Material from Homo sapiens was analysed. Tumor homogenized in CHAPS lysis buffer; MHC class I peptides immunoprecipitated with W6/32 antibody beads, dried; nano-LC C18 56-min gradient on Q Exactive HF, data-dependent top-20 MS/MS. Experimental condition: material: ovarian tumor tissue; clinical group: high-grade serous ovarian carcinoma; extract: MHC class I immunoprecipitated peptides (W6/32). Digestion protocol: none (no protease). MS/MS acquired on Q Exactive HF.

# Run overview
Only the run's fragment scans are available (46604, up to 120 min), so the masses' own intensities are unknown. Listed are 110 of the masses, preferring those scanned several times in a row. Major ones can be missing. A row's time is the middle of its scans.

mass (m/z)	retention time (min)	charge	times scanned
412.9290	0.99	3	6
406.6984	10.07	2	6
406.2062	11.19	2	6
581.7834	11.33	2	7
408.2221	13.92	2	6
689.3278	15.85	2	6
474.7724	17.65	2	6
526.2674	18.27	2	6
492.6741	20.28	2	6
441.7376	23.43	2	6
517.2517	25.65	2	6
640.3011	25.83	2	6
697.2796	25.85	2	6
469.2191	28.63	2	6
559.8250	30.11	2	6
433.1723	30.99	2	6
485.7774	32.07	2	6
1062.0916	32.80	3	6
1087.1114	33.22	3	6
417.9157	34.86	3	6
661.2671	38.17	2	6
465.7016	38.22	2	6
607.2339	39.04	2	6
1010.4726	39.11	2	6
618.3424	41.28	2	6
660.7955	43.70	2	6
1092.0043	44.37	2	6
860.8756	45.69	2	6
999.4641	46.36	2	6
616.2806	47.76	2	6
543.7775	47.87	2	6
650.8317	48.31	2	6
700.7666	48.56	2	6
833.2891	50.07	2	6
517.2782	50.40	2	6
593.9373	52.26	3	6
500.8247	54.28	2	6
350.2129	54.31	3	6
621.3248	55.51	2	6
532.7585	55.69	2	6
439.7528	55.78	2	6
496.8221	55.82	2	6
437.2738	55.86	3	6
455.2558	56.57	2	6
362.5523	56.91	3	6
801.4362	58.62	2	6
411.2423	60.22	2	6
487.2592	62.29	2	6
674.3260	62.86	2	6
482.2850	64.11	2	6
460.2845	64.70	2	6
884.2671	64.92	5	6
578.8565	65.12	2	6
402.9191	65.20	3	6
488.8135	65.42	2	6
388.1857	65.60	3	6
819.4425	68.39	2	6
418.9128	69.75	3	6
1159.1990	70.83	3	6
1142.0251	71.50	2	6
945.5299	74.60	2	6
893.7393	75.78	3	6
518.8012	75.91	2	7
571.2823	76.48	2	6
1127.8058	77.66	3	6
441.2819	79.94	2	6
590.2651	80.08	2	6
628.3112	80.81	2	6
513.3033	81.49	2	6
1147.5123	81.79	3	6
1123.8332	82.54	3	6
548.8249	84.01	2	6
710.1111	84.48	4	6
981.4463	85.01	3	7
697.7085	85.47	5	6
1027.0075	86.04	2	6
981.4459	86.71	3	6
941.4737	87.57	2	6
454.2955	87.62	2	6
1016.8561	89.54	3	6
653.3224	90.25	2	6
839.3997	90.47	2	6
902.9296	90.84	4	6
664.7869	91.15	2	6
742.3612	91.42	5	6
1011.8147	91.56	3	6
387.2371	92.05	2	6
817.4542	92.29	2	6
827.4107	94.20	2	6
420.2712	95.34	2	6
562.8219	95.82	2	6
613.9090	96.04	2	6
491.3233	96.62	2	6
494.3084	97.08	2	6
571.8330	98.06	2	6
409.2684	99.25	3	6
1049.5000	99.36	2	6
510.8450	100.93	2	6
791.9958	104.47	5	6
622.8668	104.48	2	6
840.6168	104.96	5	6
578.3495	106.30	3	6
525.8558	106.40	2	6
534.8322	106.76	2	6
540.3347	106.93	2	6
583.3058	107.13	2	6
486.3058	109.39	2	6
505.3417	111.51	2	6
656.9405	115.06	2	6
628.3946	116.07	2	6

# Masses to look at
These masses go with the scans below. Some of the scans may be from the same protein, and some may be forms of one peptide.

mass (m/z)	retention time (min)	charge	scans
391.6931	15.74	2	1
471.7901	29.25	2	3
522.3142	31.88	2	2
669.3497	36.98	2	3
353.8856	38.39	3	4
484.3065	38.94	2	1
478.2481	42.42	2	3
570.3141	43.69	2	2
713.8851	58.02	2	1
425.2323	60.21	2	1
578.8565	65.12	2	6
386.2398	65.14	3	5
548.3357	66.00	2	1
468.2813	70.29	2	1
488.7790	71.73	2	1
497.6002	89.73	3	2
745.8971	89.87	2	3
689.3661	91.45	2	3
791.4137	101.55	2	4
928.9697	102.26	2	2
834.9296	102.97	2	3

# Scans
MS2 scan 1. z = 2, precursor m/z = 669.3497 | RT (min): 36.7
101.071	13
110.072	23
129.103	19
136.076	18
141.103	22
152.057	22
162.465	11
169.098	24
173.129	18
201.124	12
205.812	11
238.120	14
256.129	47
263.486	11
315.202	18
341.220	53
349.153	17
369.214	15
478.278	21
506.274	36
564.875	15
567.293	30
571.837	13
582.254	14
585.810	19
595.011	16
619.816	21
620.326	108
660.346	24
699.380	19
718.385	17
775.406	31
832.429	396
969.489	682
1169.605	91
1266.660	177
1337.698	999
Match: APSIHGGSGGRGVSV (prob. 99%)
From: Keratin, type I cytoskeletal 19 (KRT19, P08727) (or a close relative)
Fragment assignments: {"imm(H)": 110.072, "a2": 141.103, "b2": 169.098, "int. SI-CO": 173.129, "int. SI": 201.124, "b3-H2O": 238.120, "b3": 256.129, "a4": 341.220, "b4": 369.214, "a5": 478.278, "b5": 506.274, "b13++": 567.293, "precursor-H2O++": 660.346, "y8": 718.385, "y9": 775.406, "y10": 832.429, "y11": 969.489, "y13": 1169.605, "y14": 1266.660, "precursor": 1337.698}

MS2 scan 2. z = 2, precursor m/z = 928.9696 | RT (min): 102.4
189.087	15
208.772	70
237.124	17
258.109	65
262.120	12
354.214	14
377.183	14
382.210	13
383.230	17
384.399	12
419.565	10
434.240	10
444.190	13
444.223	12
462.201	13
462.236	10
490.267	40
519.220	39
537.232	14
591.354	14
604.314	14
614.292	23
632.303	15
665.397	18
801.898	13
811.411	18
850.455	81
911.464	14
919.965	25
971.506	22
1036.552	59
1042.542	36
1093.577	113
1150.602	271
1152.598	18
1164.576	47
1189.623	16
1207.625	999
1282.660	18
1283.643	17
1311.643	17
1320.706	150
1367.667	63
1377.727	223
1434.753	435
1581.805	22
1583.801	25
Match: TSSFGGLGGGSVRFGPGVAF (prob. 99%)
From: Keratin, type I cytoskeletal 19 (KRT19, P08727) (or a close relative)
Fragment assignments: {"b2": 189.087, "y2": 237.124, "b3-H2O": 258.109, "int. FGG": 262.120, "b5-H2O": 462.201, "y5": 490.267, "b6-H2O": 519.220, "b6": 537.232, "y13++": 604.314, "b7-H2O": 632.303, "b18-H2O++": 801.898, "y8": 850.455, "precursor-H2O++": 919.965, "y10": 1036.552, "y11": 1093.577, "y12": 1150.602, "y13-H2O": 1189.623, "y13": 1207.625, "y14": 1320.706, "b15": 1367.667, "y15": 1377.727, "y16": 1434.753, "y17": 1581.805}

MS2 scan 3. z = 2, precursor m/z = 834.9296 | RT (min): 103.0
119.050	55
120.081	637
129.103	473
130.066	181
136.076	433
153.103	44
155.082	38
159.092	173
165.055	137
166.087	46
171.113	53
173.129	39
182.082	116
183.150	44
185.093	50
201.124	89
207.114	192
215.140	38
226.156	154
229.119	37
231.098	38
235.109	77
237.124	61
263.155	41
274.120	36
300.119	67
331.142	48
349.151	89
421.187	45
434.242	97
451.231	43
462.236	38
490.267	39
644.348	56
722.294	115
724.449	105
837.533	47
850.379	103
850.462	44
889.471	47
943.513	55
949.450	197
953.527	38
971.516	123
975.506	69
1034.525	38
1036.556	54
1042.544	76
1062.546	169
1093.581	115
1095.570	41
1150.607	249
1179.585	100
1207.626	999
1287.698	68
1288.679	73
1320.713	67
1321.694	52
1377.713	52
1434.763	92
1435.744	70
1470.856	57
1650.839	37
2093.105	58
Compared with scan 2, the neutral mass is about 188.08 Da lighter. Recurring here: that scan's y5, y8, y10, y11, y12, y13, y14 and y16. Moved by the same mass: that scan's b6 to 349.151 (b4 here), b15 to 1179.585 (b13 here).
Match: SFGGLGGGSVRFGPGVAF (prob. 99%)
From: Keratin, type I cytoskeletal 19 (KRT19, P08727) (or a close relative)
Fragment assignments: {"imm(F)": 120.081, "int. GP": 155.082, "y1": 166.087, "int. GL": 171.113, "a2": 207.114, "b2": 235.109, "y2": 237.124, "b3-H2O": 274.120, "b4-H2O": 331.142, "b4": 349.151, "a5": 434.242, "b5": 462.236, "y5": 490.267, "y8": 850.462, "b11": 975.506, "y10": 1036.556, "y11": 1093.581, "y12": 1150.607, "b13": 1179.585, "y13": 1207.626, "y14": 1320.713, "y16": 1434.763}

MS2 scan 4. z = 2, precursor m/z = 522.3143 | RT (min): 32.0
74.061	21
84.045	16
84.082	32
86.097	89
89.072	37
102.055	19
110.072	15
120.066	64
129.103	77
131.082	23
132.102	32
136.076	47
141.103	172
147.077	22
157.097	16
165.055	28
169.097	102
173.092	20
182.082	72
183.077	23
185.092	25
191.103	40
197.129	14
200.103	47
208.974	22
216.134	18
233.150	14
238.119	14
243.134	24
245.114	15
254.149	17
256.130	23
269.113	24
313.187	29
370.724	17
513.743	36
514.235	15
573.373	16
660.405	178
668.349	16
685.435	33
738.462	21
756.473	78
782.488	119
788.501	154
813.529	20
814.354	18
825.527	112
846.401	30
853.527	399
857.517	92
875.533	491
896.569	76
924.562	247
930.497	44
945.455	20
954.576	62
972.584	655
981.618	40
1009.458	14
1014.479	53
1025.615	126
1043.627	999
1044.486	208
Match: APSKSRLLAT (prob. 99%)
From: Complement C4-A (C4A, P0C0L4) (or a close relative)
Fragment assignments: {"imm(T)": 74.061, "imm(K-NH3)": 84.082, "imm(L/I)": 86.097, "y1-H2O": 102.055, "y1": 120.066, "a2": 141.103, "int. PS-CO": 157.097, "b2": 169.097, "y2-H2O": 173.092, "int. PS": 185.092, "y2": 191.103, "int. SK": 216.134, "b3-H2O": 238.119, "b3": 256.130, "int. PSK": 313.187, "b7++": 370.724, "y5": 573.373, "y6": 660.405, "y7": 788.501, "a8": 825.527, "b8": 853.527, "y8-H2O": 857.517, "y8": 875.533, "a9": 896.569, "b9": 924.562, "y9-H2O": 954.576, "y9": 972.584, "precursor": 1043.627}

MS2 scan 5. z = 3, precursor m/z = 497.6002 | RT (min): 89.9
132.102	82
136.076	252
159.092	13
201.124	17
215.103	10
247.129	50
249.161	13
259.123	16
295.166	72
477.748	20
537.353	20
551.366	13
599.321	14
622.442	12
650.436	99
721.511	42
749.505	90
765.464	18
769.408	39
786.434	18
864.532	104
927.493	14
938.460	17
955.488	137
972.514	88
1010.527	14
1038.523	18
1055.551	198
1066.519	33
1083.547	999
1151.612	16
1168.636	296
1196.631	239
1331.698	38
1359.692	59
Match: RPRSNSAWQIYL (prob. 90%)
From: Misshapen-like kinase 1 (MINK1, Q8N4C8)
Fragment assignments: {"y1": 132.102, "imm(Y)": 136.076, "imm(W)": 159.092, "y2": 295.166, "b7": 769.408, "a8": 927.493, "b8-NH3": 938.460, "b8": 955.488, "a9": 1055.551, "b9-NH3": 1066.519, "b9": 1083.547, "a10": 1168.636, "b10": 1196.631, "a11": 1331.698, "b11": 1359.692}

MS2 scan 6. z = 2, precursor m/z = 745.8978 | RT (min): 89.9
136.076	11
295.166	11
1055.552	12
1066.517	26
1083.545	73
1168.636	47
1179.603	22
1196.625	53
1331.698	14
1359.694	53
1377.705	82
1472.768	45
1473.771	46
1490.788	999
Same neutral mass as scan 5, in a different charge state and at about the same time. Shared peaks include scan 5's b9, b10, b11 and y2.
Match: RPRSNSAWQIYL (prob. 90%)
From: Misshapen-like kinase 1 (MINK1, Q8N4C8)
Fragment assignments: {"imm(Y)": 136.076, "y2": 295.166, "a9": 1055.552, "b9-NH3": 1066.517, "b9": 1083.545, "a10": 1168.636, "b10-NH3": 1179.603, "b10": 1196.625, "a11": 1331.698, "b11": 1359.694, "precursor": 1490.788}

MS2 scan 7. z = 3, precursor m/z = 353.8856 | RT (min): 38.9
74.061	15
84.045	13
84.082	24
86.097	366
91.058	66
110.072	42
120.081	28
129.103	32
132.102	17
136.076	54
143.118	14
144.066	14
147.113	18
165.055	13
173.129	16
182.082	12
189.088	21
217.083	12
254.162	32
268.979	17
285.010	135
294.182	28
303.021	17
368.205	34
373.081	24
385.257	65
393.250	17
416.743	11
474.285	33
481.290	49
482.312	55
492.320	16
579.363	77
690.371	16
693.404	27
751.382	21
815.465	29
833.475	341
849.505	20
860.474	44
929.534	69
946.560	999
Match: IPRNPPPRL (prob. 99%)
From: Misshapen-like kinase 1 (MINK1, Q8N4C8) (or a close relative)
Fragment assignments: {"imm(L/I)": 86.097, "y1": 132.102, "int. PR": 254.162, "int. PRN": 368.205, "y3": 385.257, "y7-NH3++": 416.743, "b4": 481.290, "y4": 482.312, "y5": 579.363, "y6": 693.404, "y7": 849.505, "y8-NH3": 929.534, "y8": 946.560}

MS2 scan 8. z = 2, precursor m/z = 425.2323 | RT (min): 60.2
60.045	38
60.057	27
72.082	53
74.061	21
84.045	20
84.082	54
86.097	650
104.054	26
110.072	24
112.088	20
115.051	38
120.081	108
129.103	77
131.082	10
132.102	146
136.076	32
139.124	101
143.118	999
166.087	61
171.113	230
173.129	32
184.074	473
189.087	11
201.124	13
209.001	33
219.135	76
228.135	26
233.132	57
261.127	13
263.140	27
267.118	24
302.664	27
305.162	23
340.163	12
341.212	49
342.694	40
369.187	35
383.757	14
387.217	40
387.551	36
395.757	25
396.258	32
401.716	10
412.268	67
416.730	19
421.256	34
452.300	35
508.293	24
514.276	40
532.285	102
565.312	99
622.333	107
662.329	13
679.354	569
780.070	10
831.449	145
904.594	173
Match: GLGGGSVRF (prob. 99%)
From: Keratin, type I cytoskeletal 19 (KRT19, P08727) (or a close relative)
Fragment assignments: {"imm(S)": 60.045, "imm(V)": 72.082, "imm(L/I)": 86.097, "imm(R-NH3)": 112.088, "int. GG": 115.051, "imm(F)": 120.081, "a2": 143.118, "y1": 166.087, "b2": 171.113, "b3": 228.135, "y6-H2O++": 302.664, "y2-NH3": 305.162, "b8++": 342.694, "y3": 421.256, "y4": 508.293, "y5": 565.312, "y6": 622.333, "y7-NH3": 662.329, "y7": 679.354}

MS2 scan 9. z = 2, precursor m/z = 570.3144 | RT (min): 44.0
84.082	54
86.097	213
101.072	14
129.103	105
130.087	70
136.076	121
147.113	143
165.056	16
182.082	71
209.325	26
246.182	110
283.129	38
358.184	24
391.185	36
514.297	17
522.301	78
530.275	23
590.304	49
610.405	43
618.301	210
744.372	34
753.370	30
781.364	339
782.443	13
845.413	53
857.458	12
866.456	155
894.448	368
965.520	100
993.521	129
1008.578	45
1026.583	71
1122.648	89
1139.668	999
Match: RSNPYYIVK (prob. 99%)
From: Structural maintenance of chromosomes protein 3 (SMC3, Q9UQE7)
Fragment assignments: {"imm(K-NH3)": 84.082, "imm(L/I)": 86.097, "y1-H2O": 129.103, "y1-NH3": 130.087, "imm(Y)": 136.076, "y1": 147.113, "y2": 246.182, "b3": 358.184, "b6++": 391.185, "a5": 590.304, "b5": 618.301, "a6": 753.370, "b6": 781.364, "y6": 782.443, "a7": 866.456, "b7": 894.448, "a8": 965.520, "b8": 993.521}

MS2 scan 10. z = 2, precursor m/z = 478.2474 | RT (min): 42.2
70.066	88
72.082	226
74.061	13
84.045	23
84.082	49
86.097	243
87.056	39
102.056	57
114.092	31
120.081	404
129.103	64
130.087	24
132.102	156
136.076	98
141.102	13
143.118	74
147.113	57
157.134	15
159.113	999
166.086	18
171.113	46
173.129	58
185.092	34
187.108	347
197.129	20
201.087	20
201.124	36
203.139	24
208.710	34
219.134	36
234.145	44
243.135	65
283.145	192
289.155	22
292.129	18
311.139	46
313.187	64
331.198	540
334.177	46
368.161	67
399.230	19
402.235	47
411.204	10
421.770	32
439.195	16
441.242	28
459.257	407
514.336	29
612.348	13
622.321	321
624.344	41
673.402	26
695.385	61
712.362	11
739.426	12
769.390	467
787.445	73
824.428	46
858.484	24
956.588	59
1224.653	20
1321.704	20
Match: SVFYGAPSK (prob. 99%)
From: Complement C4-A (C4A, P0C0L4) (or a close relative)
Fragment assignments: {"imm(P)": 70.066, "imm(V)": 72.082, "imm(K-NH3)": 84.082, "imm(F)": 120.081, "y1-H2O": 129.103, "y1-NH3": 130.087, "imm(Y)": 136.076, "y1": 147.113, "a2": 159.113, "int. PS": 185.092, "b2": 187.108, "y2": 234.145, "int. FY-CO": 283.145, "int. YGA": 292.129, "int. FY": 311.139, "y3-H2O": 313.187, "y3": 331.198, "b3": 334.177, "int. FYG": 368.161, "y4": 402.235, "y5-H2O": 441.242, "y5": 459.257, "y6": 622.321, "y7": 769.390}

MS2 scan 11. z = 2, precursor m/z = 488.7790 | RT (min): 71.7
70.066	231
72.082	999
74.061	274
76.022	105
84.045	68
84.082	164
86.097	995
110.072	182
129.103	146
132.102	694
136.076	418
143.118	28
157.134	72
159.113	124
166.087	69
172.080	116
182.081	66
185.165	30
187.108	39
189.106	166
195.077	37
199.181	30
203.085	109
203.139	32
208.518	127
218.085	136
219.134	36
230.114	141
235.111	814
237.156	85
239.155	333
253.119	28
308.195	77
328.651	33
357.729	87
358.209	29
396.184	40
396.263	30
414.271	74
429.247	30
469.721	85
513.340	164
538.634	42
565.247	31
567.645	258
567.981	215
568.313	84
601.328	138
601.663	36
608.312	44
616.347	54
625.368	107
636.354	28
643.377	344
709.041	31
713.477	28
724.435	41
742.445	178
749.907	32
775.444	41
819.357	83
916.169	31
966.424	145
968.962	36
Match: TQKATLVCL (prob. 99%)
From: M1-specific T cell receptor beta chain (TRB, P0DSE2) (or a close relative)
Fragment assignments: {"imm(V)": 72.082, "a1": 74.061, "imm(Q-NH3)": 84.045, "imm(K-NH3)": 84.082, "imm(L/I)": 86.097, "y1": 132.102, "int. VC": 203.085, "b2": 230.114, "y2": 235.111, "b3": 358.209, "int. KATL": 414.271, "b4": 429.247, "b6-H2O": 625.368, "b6": 643.377, "b7-H2O": 724.435, "b7": 742.445}

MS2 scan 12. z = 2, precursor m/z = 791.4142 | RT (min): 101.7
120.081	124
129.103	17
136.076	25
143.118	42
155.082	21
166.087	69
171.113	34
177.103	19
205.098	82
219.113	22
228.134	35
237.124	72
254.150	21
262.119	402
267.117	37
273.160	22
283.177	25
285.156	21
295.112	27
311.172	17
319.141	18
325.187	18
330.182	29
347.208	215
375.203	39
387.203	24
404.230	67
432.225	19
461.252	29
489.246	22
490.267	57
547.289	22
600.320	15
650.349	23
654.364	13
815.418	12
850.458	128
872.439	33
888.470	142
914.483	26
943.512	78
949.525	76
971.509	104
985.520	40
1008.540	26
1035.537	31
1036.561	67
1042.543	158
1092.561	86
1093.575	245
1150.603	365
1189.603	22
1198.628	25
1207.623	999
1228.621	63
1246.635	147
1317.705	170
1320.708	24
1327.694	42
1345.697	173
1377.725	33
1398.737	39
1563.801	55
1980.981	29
Against scan 3, this peptide measures about 87.03 Da lighter. The peaks in common include that scan's y2, y5, y8, y10, y11, y12, y13 and y14. Shifted by that mass: that scan's b4 to 262.119 (b3 here), b5 to 375.203 (b4 here), b11 to 888.470 (b10 here), b13 to 1092.561 (b12 here).
Match: FGGLGGGSVRFGPGVAF (prob. 99%)
From: Keratin, type I cytoskeletal 19 (KRT19, P08727) (or a close relative)
Fragment assignments: {"imm(F)": 120.081, "int. GL-CO": 143.118, "int. GP": 155.082, "y1": 166.087, "int. GL": 171.113, "a2": 177.103, "b2": 205.098, "y2-H2O": 219.113, "int. GGL": 228.134, "y2": 237.124, "int. PGV": 254.150, "b3": 262.119, "int. GGLG": 285.156, "int. GPGV": 311.172, "int. PGVA": 325.187, "a4": 347.208, "b4": 375.203, "a5": 404.230, "b5": 432.225, "a6": 461.252, "b6": 489.246, "y5": 490.267, "y6": 547.289, "y8": 850.458, "b10": 888.470, "y9": 949.525, "b11": 1035.537, "y10": 1036.561, "b12": 1092.561, "y11": 1093.575, "y12": 1150.603, "b13": 1189.603, "y13": 1207.623, "b14-H2O": 1228.621, "b14": 1246.635, "a15": 1317.705, "y14": 1320.708, "b15-H2O": 1327.694, "b15": 1345.697, "y15": 1377.725, "b16-H2O": 1398.737}

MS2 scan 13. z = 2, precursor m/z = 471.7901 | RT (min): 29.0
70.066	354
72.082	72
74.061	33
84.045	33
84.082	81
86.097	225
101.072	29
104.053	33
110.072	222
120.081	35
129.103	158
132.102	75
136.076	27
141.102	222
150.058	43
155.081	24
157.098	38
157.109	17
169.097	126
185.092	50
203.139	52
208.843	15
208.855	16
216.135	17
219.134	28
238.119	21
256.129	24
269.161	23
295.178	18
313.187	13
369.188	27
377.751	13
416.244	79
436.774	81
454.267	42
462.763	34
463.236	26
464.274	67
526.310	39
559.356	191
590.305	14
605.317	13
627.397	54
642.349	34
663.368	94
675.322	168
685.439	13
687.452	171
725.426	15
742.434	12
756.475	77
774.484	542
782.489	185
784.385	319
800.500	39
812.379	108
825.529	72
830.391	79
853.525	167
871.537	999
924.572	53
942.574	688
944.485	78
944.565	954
Relative to scan 4, the neutral mass is about 101.05 Da lighter. Shared peaks include scan 4's b2, b3 and b8. Shifted by that mass: scan 4's y6 to 559.356 (y5 here), y7 to 687.452 (y6 here), y8 to 774.484 (y7 here), y9 to 871.537 (y8 here).
Match: APSKSRLLA (prob. 99%)
From: Complement C4-A (C4A, P0C0L4) (or a close relative)
Fragment assignments: {"imm(P)": 70.066, "imm(K-NH3)": 84.082, "imm(L/I)": 86.097, "a2": 141.102, "int. PS-CO": 157.098, "b2": 169.097, "int. PS": 185.092, "y2": 203.139, "int. SK": 216.135, "b3-H2O": 238.119, "b3": 256.129, "int. PSK-H2O": 295.178, "int. PSK": 313.187, "y5": 559.356, "y6": 687.452, "y7-H2O": 756.475, "y7": 774.484, "a8": 825.529, "b8": 853.525, "y8": 871.537, "precursor": 942.574}

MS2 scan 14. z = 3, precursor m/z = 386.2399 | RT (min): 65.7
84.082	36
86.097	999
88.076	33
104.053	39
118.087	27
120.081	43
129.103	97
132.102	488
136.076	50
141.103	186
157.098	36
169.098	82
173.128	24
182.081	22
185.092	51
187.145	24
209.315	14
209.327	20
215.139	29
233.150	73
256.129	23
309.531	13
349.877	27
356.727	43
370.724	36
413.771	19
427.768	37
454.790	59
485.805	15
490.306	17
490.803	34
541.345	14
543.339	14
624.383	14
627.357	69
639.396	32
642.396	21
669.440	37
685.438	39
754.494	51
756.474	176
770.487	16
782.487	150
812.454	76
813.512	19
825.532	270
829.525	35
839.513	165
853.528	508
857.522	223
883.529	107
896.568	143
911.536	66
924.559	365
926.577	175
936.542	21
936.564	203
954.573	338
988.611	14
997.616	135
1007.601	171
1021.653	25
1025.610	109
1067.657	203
Relative to scan 4, the neutral mass is about 113.08 Da heavier. Shared peaks include scan 4's b2, b3, b7++, b8 and b9. Shifted by that mass: scan 4's y1 to 233.150 (y2 here), y8 to 988.611 (y9 here).
Match: APSKSRLLATL (prob. 99%)
From: Complement C4-A (C4A, P0C0L4) (or a close relative)
Fragment assignments: {"imm(K-NH3)": 84.082, "imm(L/I)": 86.097, "y1": 132.102, "a2": 141.103, "int. PS-CO": 157.098, "b2": 169.098, "int. PS": 185.092, "y2-H2O": 215.139, "y2": 233.150, "b3": 256.129, "b7++": 370.724, "y9-H2O++": 485.805, "y10++": 543.339, "b6": 627.357, "a8": 825.532, "b8": 853.528, "a9": 896.568, "b9": 924.559, "y9": 988.611, "a10": 997.616, "b10-H2O": 1007.601, "b10": 1025.610, "y10-H2O": 1067.657}

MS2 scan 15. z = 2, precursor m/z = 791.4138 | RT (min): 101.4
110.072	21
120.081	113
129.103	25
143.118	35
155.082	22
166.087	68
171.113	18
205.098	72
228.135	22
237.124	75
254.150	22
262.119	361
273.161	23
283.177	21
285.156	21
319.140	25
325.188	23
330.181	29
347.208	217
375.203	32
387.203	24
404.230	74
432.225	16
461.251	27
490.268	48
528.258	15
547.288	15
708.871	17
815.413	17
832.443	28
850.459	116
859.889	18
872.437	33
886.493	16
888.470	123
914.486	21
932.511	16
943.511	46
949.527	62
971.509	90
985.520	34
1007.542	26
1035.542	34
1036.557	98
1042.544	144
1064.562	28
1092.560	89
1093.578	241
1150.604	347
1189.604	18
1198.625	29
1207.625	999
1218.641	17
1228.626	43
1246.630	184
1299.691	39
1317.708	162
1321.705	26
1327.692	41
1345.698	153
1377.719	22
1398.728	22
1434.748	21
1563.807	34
Same precursor as scan 12 and at about the same time. Recurring here: scan 12's y6, y8, y9, y10, y11, y12, y13 and y15.
Match: FGGLGGGSVRFGPGVAF (prob. 99%)
From: Keratin, type I cytoskeletal 19 (KRT19, P08727) (or a close relative)
Fragment assignments: {"imm(F)": 120.081, "int. GL-CO": 143.118, "int. GP": 155.082, "y1": 166.087, "int. GL": 171.113, "b2": 205.098, "int. GGL": 228.135, "y2": 237.124, "int. PGV": 254.150, "b3": 262.119, "int. GGLG": 285.156, "int. PGVA": 325.188, "a4": 347.208, "b4": 375.203, "a5": 404.230, "b5": 432.225, "y5": 490.268, "b7-H2O": 528.258, "y6": 547.288, "b16++": 708.871, "y8": 850.459, "b10": 888.470, "y9": 949.527, "a11": 1007.542, "b11": 1035.542, "y10": 1036.557, "a12": 1064.562, "b12": 1092.560, "y11": 1093.578, "y12": 1150.604, "b13": 1189.604, "y13": 1207.625, "a14": 1218.641, "b14-H2O": 1228.626, "b14": 1246.630, "a15": 1317.708, "b15-H2O": 1327.692, "b15": 1345.698, "y15": 1377.719, "b16-H2O": 1398.728, "y16": 1434.748}

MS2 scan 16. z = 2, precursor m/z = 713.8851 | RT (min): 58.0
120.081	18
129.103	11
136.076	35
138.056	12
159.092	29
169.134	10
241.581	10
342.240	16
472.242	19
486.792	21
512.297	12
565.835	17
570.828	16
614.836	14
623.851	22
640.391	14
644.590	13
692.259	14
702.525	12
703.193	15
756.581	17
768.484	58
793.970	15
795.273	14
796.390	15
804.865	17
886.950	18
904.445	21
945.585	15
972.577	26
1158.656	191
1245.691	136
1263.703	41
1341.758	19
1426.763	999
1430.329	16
Match: RQINKKGFWSY (prob. 99%)
From: Torsin-1A-interacting protein 2 (TOR1AIP2, Q8NFQ8)
Fragment assignments: {"imm(F)": 120.081, "imm(Y)": 136.076, "imm(W)": 159.092, "b8++": 486.792, "b4": 512.297, "b9-H2O++": 570.828, "b10-NH3++": 614.836, "b5": 640.391, "b6": 768.484, "b8": 972.577, "b9": 1158.656, "b10": 1245.691, "precursor": 1426.763}

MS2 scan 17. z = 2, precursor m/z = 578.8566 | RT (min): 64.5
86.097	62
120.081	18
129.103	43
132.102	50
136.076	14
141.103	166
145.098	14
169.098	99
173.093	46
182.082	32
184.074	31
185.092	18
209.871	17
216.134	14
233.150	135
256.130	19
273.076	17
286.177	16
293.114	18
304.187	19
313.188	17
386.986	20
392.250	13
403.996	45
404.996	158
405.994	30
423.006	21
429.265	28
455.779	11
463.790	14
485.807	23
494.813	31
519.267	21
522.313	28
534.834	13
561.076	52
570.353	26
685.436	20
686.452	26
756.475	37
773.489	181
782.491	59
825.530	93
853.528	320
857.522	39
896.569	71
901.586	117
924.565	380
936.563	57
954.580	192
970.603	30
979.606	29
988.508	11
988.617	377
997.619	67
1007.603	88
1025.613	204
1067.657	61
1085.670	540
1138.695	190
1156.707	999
Same neutral mass as scan 14, at another charge. The peaks in common include that scan's b2, b3, b8, b9, b10, y1, y2 and y9.
Match: APSKSRLLATL (prob. 99%)
From: Complement C4-A (C4A, P0C0L4) (or a close relative)
Fragment assignments: {"imm(L/I)": 86.097, "y1": 132.102, "a2": 141.103, "int. AT-CO": 145.098, "b2": 169.098, "int. AT": 173.093, "int. PS": 185.092, "int. SK": 216.134, "y2": 233.150, "b3": 256.130, "y3-H2O": 286.177, "y3": 304.187, "int. PSK": 313.188, "y9-H2O++": 485.807, "y9++": 494.813, "y6": 686.452, "y7": 773.489, "a8": 825.530, "b8": 853.528, "a9": 896.569, "y8": 901.586, "b9": 924.565, "y9-H2O": 970.603, "y9": 988.617, "a10": 997.619, "b10-H2O": 1007.603, "b10": 1025.613, "y10-H2O": 1067.657, "y10": 1085.670, "precursor": 1156.707}

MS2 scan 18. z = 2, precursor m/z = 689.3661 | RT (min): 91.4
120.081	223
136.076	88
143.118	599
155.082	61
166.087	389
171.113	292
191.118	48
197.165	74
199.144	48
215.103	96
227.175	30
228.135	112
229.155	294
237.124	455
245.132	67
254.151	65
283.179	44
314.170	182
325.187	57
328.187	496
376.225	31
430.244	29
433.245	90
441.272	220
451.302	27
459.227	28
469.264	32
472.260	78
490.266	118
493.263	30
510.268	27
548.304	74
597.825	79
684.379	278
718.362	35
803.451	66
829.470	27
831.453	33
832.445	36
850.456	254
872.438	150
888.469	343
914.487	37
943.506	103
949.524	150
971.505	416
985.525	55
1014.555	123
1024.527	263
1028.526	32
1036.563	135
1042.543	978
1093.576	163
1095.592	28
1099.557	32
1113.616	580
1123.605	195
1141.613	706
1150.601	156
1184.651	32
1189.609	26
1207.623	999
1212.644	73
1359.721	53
Relative to scan 15, this peptide measures about 204.10 Da lighter. The peaks in common include that scan's y2, y5, y8, y9, y10, y11, y12 and y13. Moved by the same mass: that scan's b4 to 171.113 (b2 here), b5 to 228.135 (b3 here), b10 to 684.379 (b8 here), b11 to 831.453 (b9 here), b12 to 888.469 (b10 here).
Match: GLGGGSVRFGPGVAF (prob. 99%)
From: Keratin, type I cytoskeletal 19 (KRT19, P08727) (or a close relative)
Fragment assignments: {"imm(F)": 120.081, "a2": 143.118, "int. GP": 155.082, "y1": 166.087, "b2": 171.113, "b3": 228.135, "y2": 237.124, "int. PGV": 254.151, "int. PGVA": 325.187, "y5": 490.266, "b11++": 493.263, "b7-H2O": 510.268, "b14-H2O++": 597.825, "b8": 684.379, "a9": 803.451, "b9": 831.453, "y8": 850.456, "b10": 888.469, "y9": 949.524, "b11": 985.525, "a12": 1014.555, "b12-H2O": 1024.527, "y10": 1036.563, "b12": 1042.543, "y11": 1093.576, "a13": 1113.616, "b13-H2O": 1123.605, "b13": 1141.613, "y12": 1150.601, "a14": 1184.651, "y13-H2O": 1189.609, "y13": 1207.623, "b14": 1212.644}

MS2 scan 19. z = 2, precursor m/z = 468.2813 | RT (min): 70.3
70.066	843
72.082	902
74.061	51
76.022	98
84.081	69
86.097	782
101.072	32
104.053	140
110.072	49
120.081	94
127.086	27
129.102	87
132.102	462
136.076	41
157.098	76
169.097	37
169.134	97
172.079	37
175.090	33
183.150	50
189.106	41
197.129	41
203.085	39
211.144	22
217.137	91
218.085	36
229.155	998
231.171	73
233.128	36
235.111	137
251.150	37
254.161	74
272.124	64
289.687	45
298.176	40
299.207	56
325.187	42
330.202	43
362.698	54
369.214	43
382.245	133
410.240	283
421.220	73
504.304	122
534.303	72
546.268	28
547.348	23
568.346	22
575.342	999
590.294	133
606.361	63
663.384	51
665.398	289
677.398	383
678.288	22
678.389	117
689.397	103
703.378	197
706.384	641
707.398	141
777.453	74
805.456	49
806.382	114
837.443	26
Match: APLQPVTPL (prob. 99%)
From: Complement C4-A (C4A, P0C0L4) (or a close relative)
Fragment assignments: {"imm(P)": 70.066, "imm(V)": 72.082, "imm(T)": 74.061, "imm(L/I)": 86.097, "imm(Q)": 101.072, "y1": 132.102, "b2": 169.097, "int. PV-CO": 169.134, "int. PV": 197.129, "y2-H2O": 211.144, "y2": 229.155, "int. PVT": 298.176, "int. QPV": 325.187, "y3": 330.202, "b4": 410.240, "b6": 606.361, "b7-H2O": 689.397}
Likely co-fragmented peptide: VGDPSVHLL (2+), giving b2 157.098, b3 272.124, y3 382.245, y5 568.346, y6 665.398, y8 837.443

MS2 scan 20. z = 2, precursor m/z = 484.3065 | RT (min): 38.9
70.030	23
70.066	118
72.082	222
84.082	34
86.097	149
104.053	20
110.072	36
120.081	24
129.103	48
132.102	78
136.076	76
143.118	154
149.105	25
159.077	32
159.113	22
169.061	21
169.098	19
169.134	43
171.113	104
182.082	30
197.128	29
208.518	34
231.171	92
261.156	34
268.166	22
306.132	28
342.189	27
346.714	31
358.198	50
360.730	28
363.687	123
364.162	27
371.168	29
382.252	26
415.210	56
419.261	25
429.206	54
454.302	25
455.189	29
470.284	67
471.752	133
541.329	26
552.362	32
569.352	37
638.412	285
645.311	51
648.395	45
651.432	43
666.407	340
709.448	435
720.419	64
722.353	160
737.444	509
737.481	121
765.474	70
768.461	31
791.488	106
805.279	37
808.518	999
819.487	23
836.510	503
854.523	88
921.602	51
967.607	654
Match: GQRKPVAVL (prob. 99%)
From: UAP56-interacting factor (FYTTD1, Q96QD9)
Fragment assignments: {"imm(P)": 70.066, "imm(V)": 72.082, "imm(K-NH3)": 84.082, "imm(L/I)": 86.097, "y1": 132.102, "b2-NH3": 169.061, "y2": 231.171, "int. PVA": 268.166, "b3": 342.189, "b4": 470.284, "a6": 638.412, "b6-H2O": 648.395, "b6": 666.407, "a7": 709.448, "b7-NH3": 720.419, "b7": 737.444, "a8": 808.518, "b8-NH3": 819.487, "b8": 836.510, "precursor": 967.607}

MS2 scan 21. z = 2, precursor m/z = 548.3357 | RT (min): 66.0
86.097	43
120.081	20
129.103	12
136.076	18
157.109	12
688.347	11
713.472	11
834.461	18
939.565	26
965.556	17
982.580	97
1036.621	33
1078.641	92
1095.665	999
Match: RPEQRLALL (prob. 90%)
From: Structural maintenance of chromosomes protein 3 (SMC3, Q9UQE7)
Fragment assignments: {"imm(L/I)": 86.097, "y6": 713.472, "b7-NH3": 834.461, "y8": 939.565, "precursor": 1095.665}

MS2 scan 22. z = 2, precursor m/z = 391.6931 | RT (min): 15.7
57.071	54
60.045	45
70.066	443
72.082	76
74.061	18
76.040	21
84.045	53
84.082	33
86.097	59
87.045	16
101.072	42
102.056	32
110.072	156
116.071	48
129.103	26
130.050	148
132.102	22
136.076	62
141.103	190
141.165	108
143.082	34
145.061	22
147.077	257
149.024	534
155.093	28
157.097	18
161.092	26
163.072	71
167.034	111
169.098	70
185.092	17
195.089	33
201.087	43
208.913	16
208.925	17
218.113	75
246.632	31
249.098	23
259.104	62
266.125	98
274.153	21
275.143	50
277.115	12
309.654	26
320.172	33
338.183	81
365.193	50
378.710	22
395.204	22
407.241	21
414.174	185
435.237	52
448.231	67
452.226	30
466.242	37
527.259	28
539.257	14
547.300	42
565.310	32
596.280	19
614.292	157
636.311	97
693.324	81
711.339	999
Compared with scan 1, this peptide measures about 555.31 Da lighter. The peaks in common include that scan's b2. Moved by the same mass: that scan's y8 to 163.072 (y2 here), y10 to 277.115 (y4 here), y11 to 414.174 (y5 here), y13 to 614.292 (y7 here), y14 to 711.339 (y8 here).
Match: APSIHGGSG (prob. 99%)
From: Keratin, type I cytoskeletal 19 (KRT19, P08727) (or a close relative)
Fragment assignments: {"imm(S)": 60.045, "imm(P)": 70.066, "y1": 76.040, "imm(L/I)": 86.097, "imm(H)": 110.072, "a2": 141.103, "y2-H2O": 145.061, "int. PS-CO": 157.097, "y2": 163.072, "b2": 169.098, "int. PS": 185.092, "int. HG": 195.089, "y4-H2O": 259.104, "y4": 277.115, "int. SIH-H2O": 320.172, "int. SIH": 338.183, "int. IHGG": 365.193, "int. SIHG": 395.204, "y5": 414.174, "int. PSIH": 435.237, "y6": 527.259, "y7-H2O": 596.280, "y7": 614.292, "y8": 711.339}

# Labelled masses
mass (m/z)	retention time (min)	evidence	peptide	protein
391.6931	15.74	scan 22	APSIHGGSG	KRT19 (or a close relative)
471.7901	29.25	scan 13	APSKSRLLA	C4A (or a close relative)
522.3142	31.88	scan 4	APSKSRLLAT	C4A (or a close relative)
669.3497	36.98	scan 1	APSIHGGSGGRGVSV	KRT19 (or a close relative)
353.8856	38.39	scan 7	IPRNPPPRL	MINK1 (or a close relative)
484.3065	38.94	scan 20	GQRKPVAVL	FYTTD1
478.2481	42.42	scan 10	SVFYGAPSK	C4A (or a close relative)
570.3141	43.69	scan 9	RSNPYYIVK	SMC3
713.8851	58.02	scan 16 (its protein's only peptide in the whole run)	RQINKKGFWSY	TOR1AIP2 (rests on one peptide)
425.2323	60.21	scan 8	GLGGGSVRF	KRT19 (or a close relative)
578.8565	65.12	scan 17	APSKSRLLATL	C4A (or a close relative)
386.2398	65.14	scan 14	APSKSRLLATL	C4A (or a close relative)
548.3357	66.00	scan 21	RPEQRLALL	SMC3
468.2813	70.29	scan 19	APLQPVTPL	C4A (or a close relative)
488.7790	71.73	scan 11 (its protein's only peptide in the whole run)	TQKATLVCL	TRB (or a close relative) (rests on one peptide)
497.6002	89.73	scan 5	RPRSNSAWQIYL	MINK1
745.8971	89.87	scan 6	RPRSNSAWQIYL	MINK1
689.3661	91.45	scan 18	GLGGGSVRFGPGVAF	KRT19 (or a close relative)
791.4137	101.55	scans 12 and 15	FGGLGGGSVRFGPGVAF	KRT19 (or a close relative)
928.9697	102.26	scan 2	TSSFGGLGGGSVRFGPGVAF	KRT19 (or a close relative)
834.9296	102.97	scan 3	SFGGLGGGSVRFGPGVAF	KRT19 (or a close relative)

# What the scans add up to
- Scans 1, 2, 3, 8, 12, 15, 18 and 22: 7 peptides of Keratin, type I cytoskeletal 19 (KRT19, P08727). These scans cover residues 12-31 and 33-47 of its 400 residues.
- Scans 4, 10, 13, 14, 17 and 19: 5 peptides of Complement C4-A (C4A, P0C0L4). These scans cover residues 1433-1441 and 1567-1582 of its 1744 residues. Each could also come from a close relative.
- Scans 5, 6 and 7: 2 peptides of Misshapen-like kinase 1 (MINK1, Q8N4C8). These scans cover residues 245-253 and 696-707 of its 1332 residues. 1 of the peptides could also come from a close relative.
- Scans 9 and 21: 2 peptides of Structural maintenance of chromosomes protein 3 (SMC3, Q9UQE7). These scans cover residues 57-65 and 132-140 of its 1217 residues.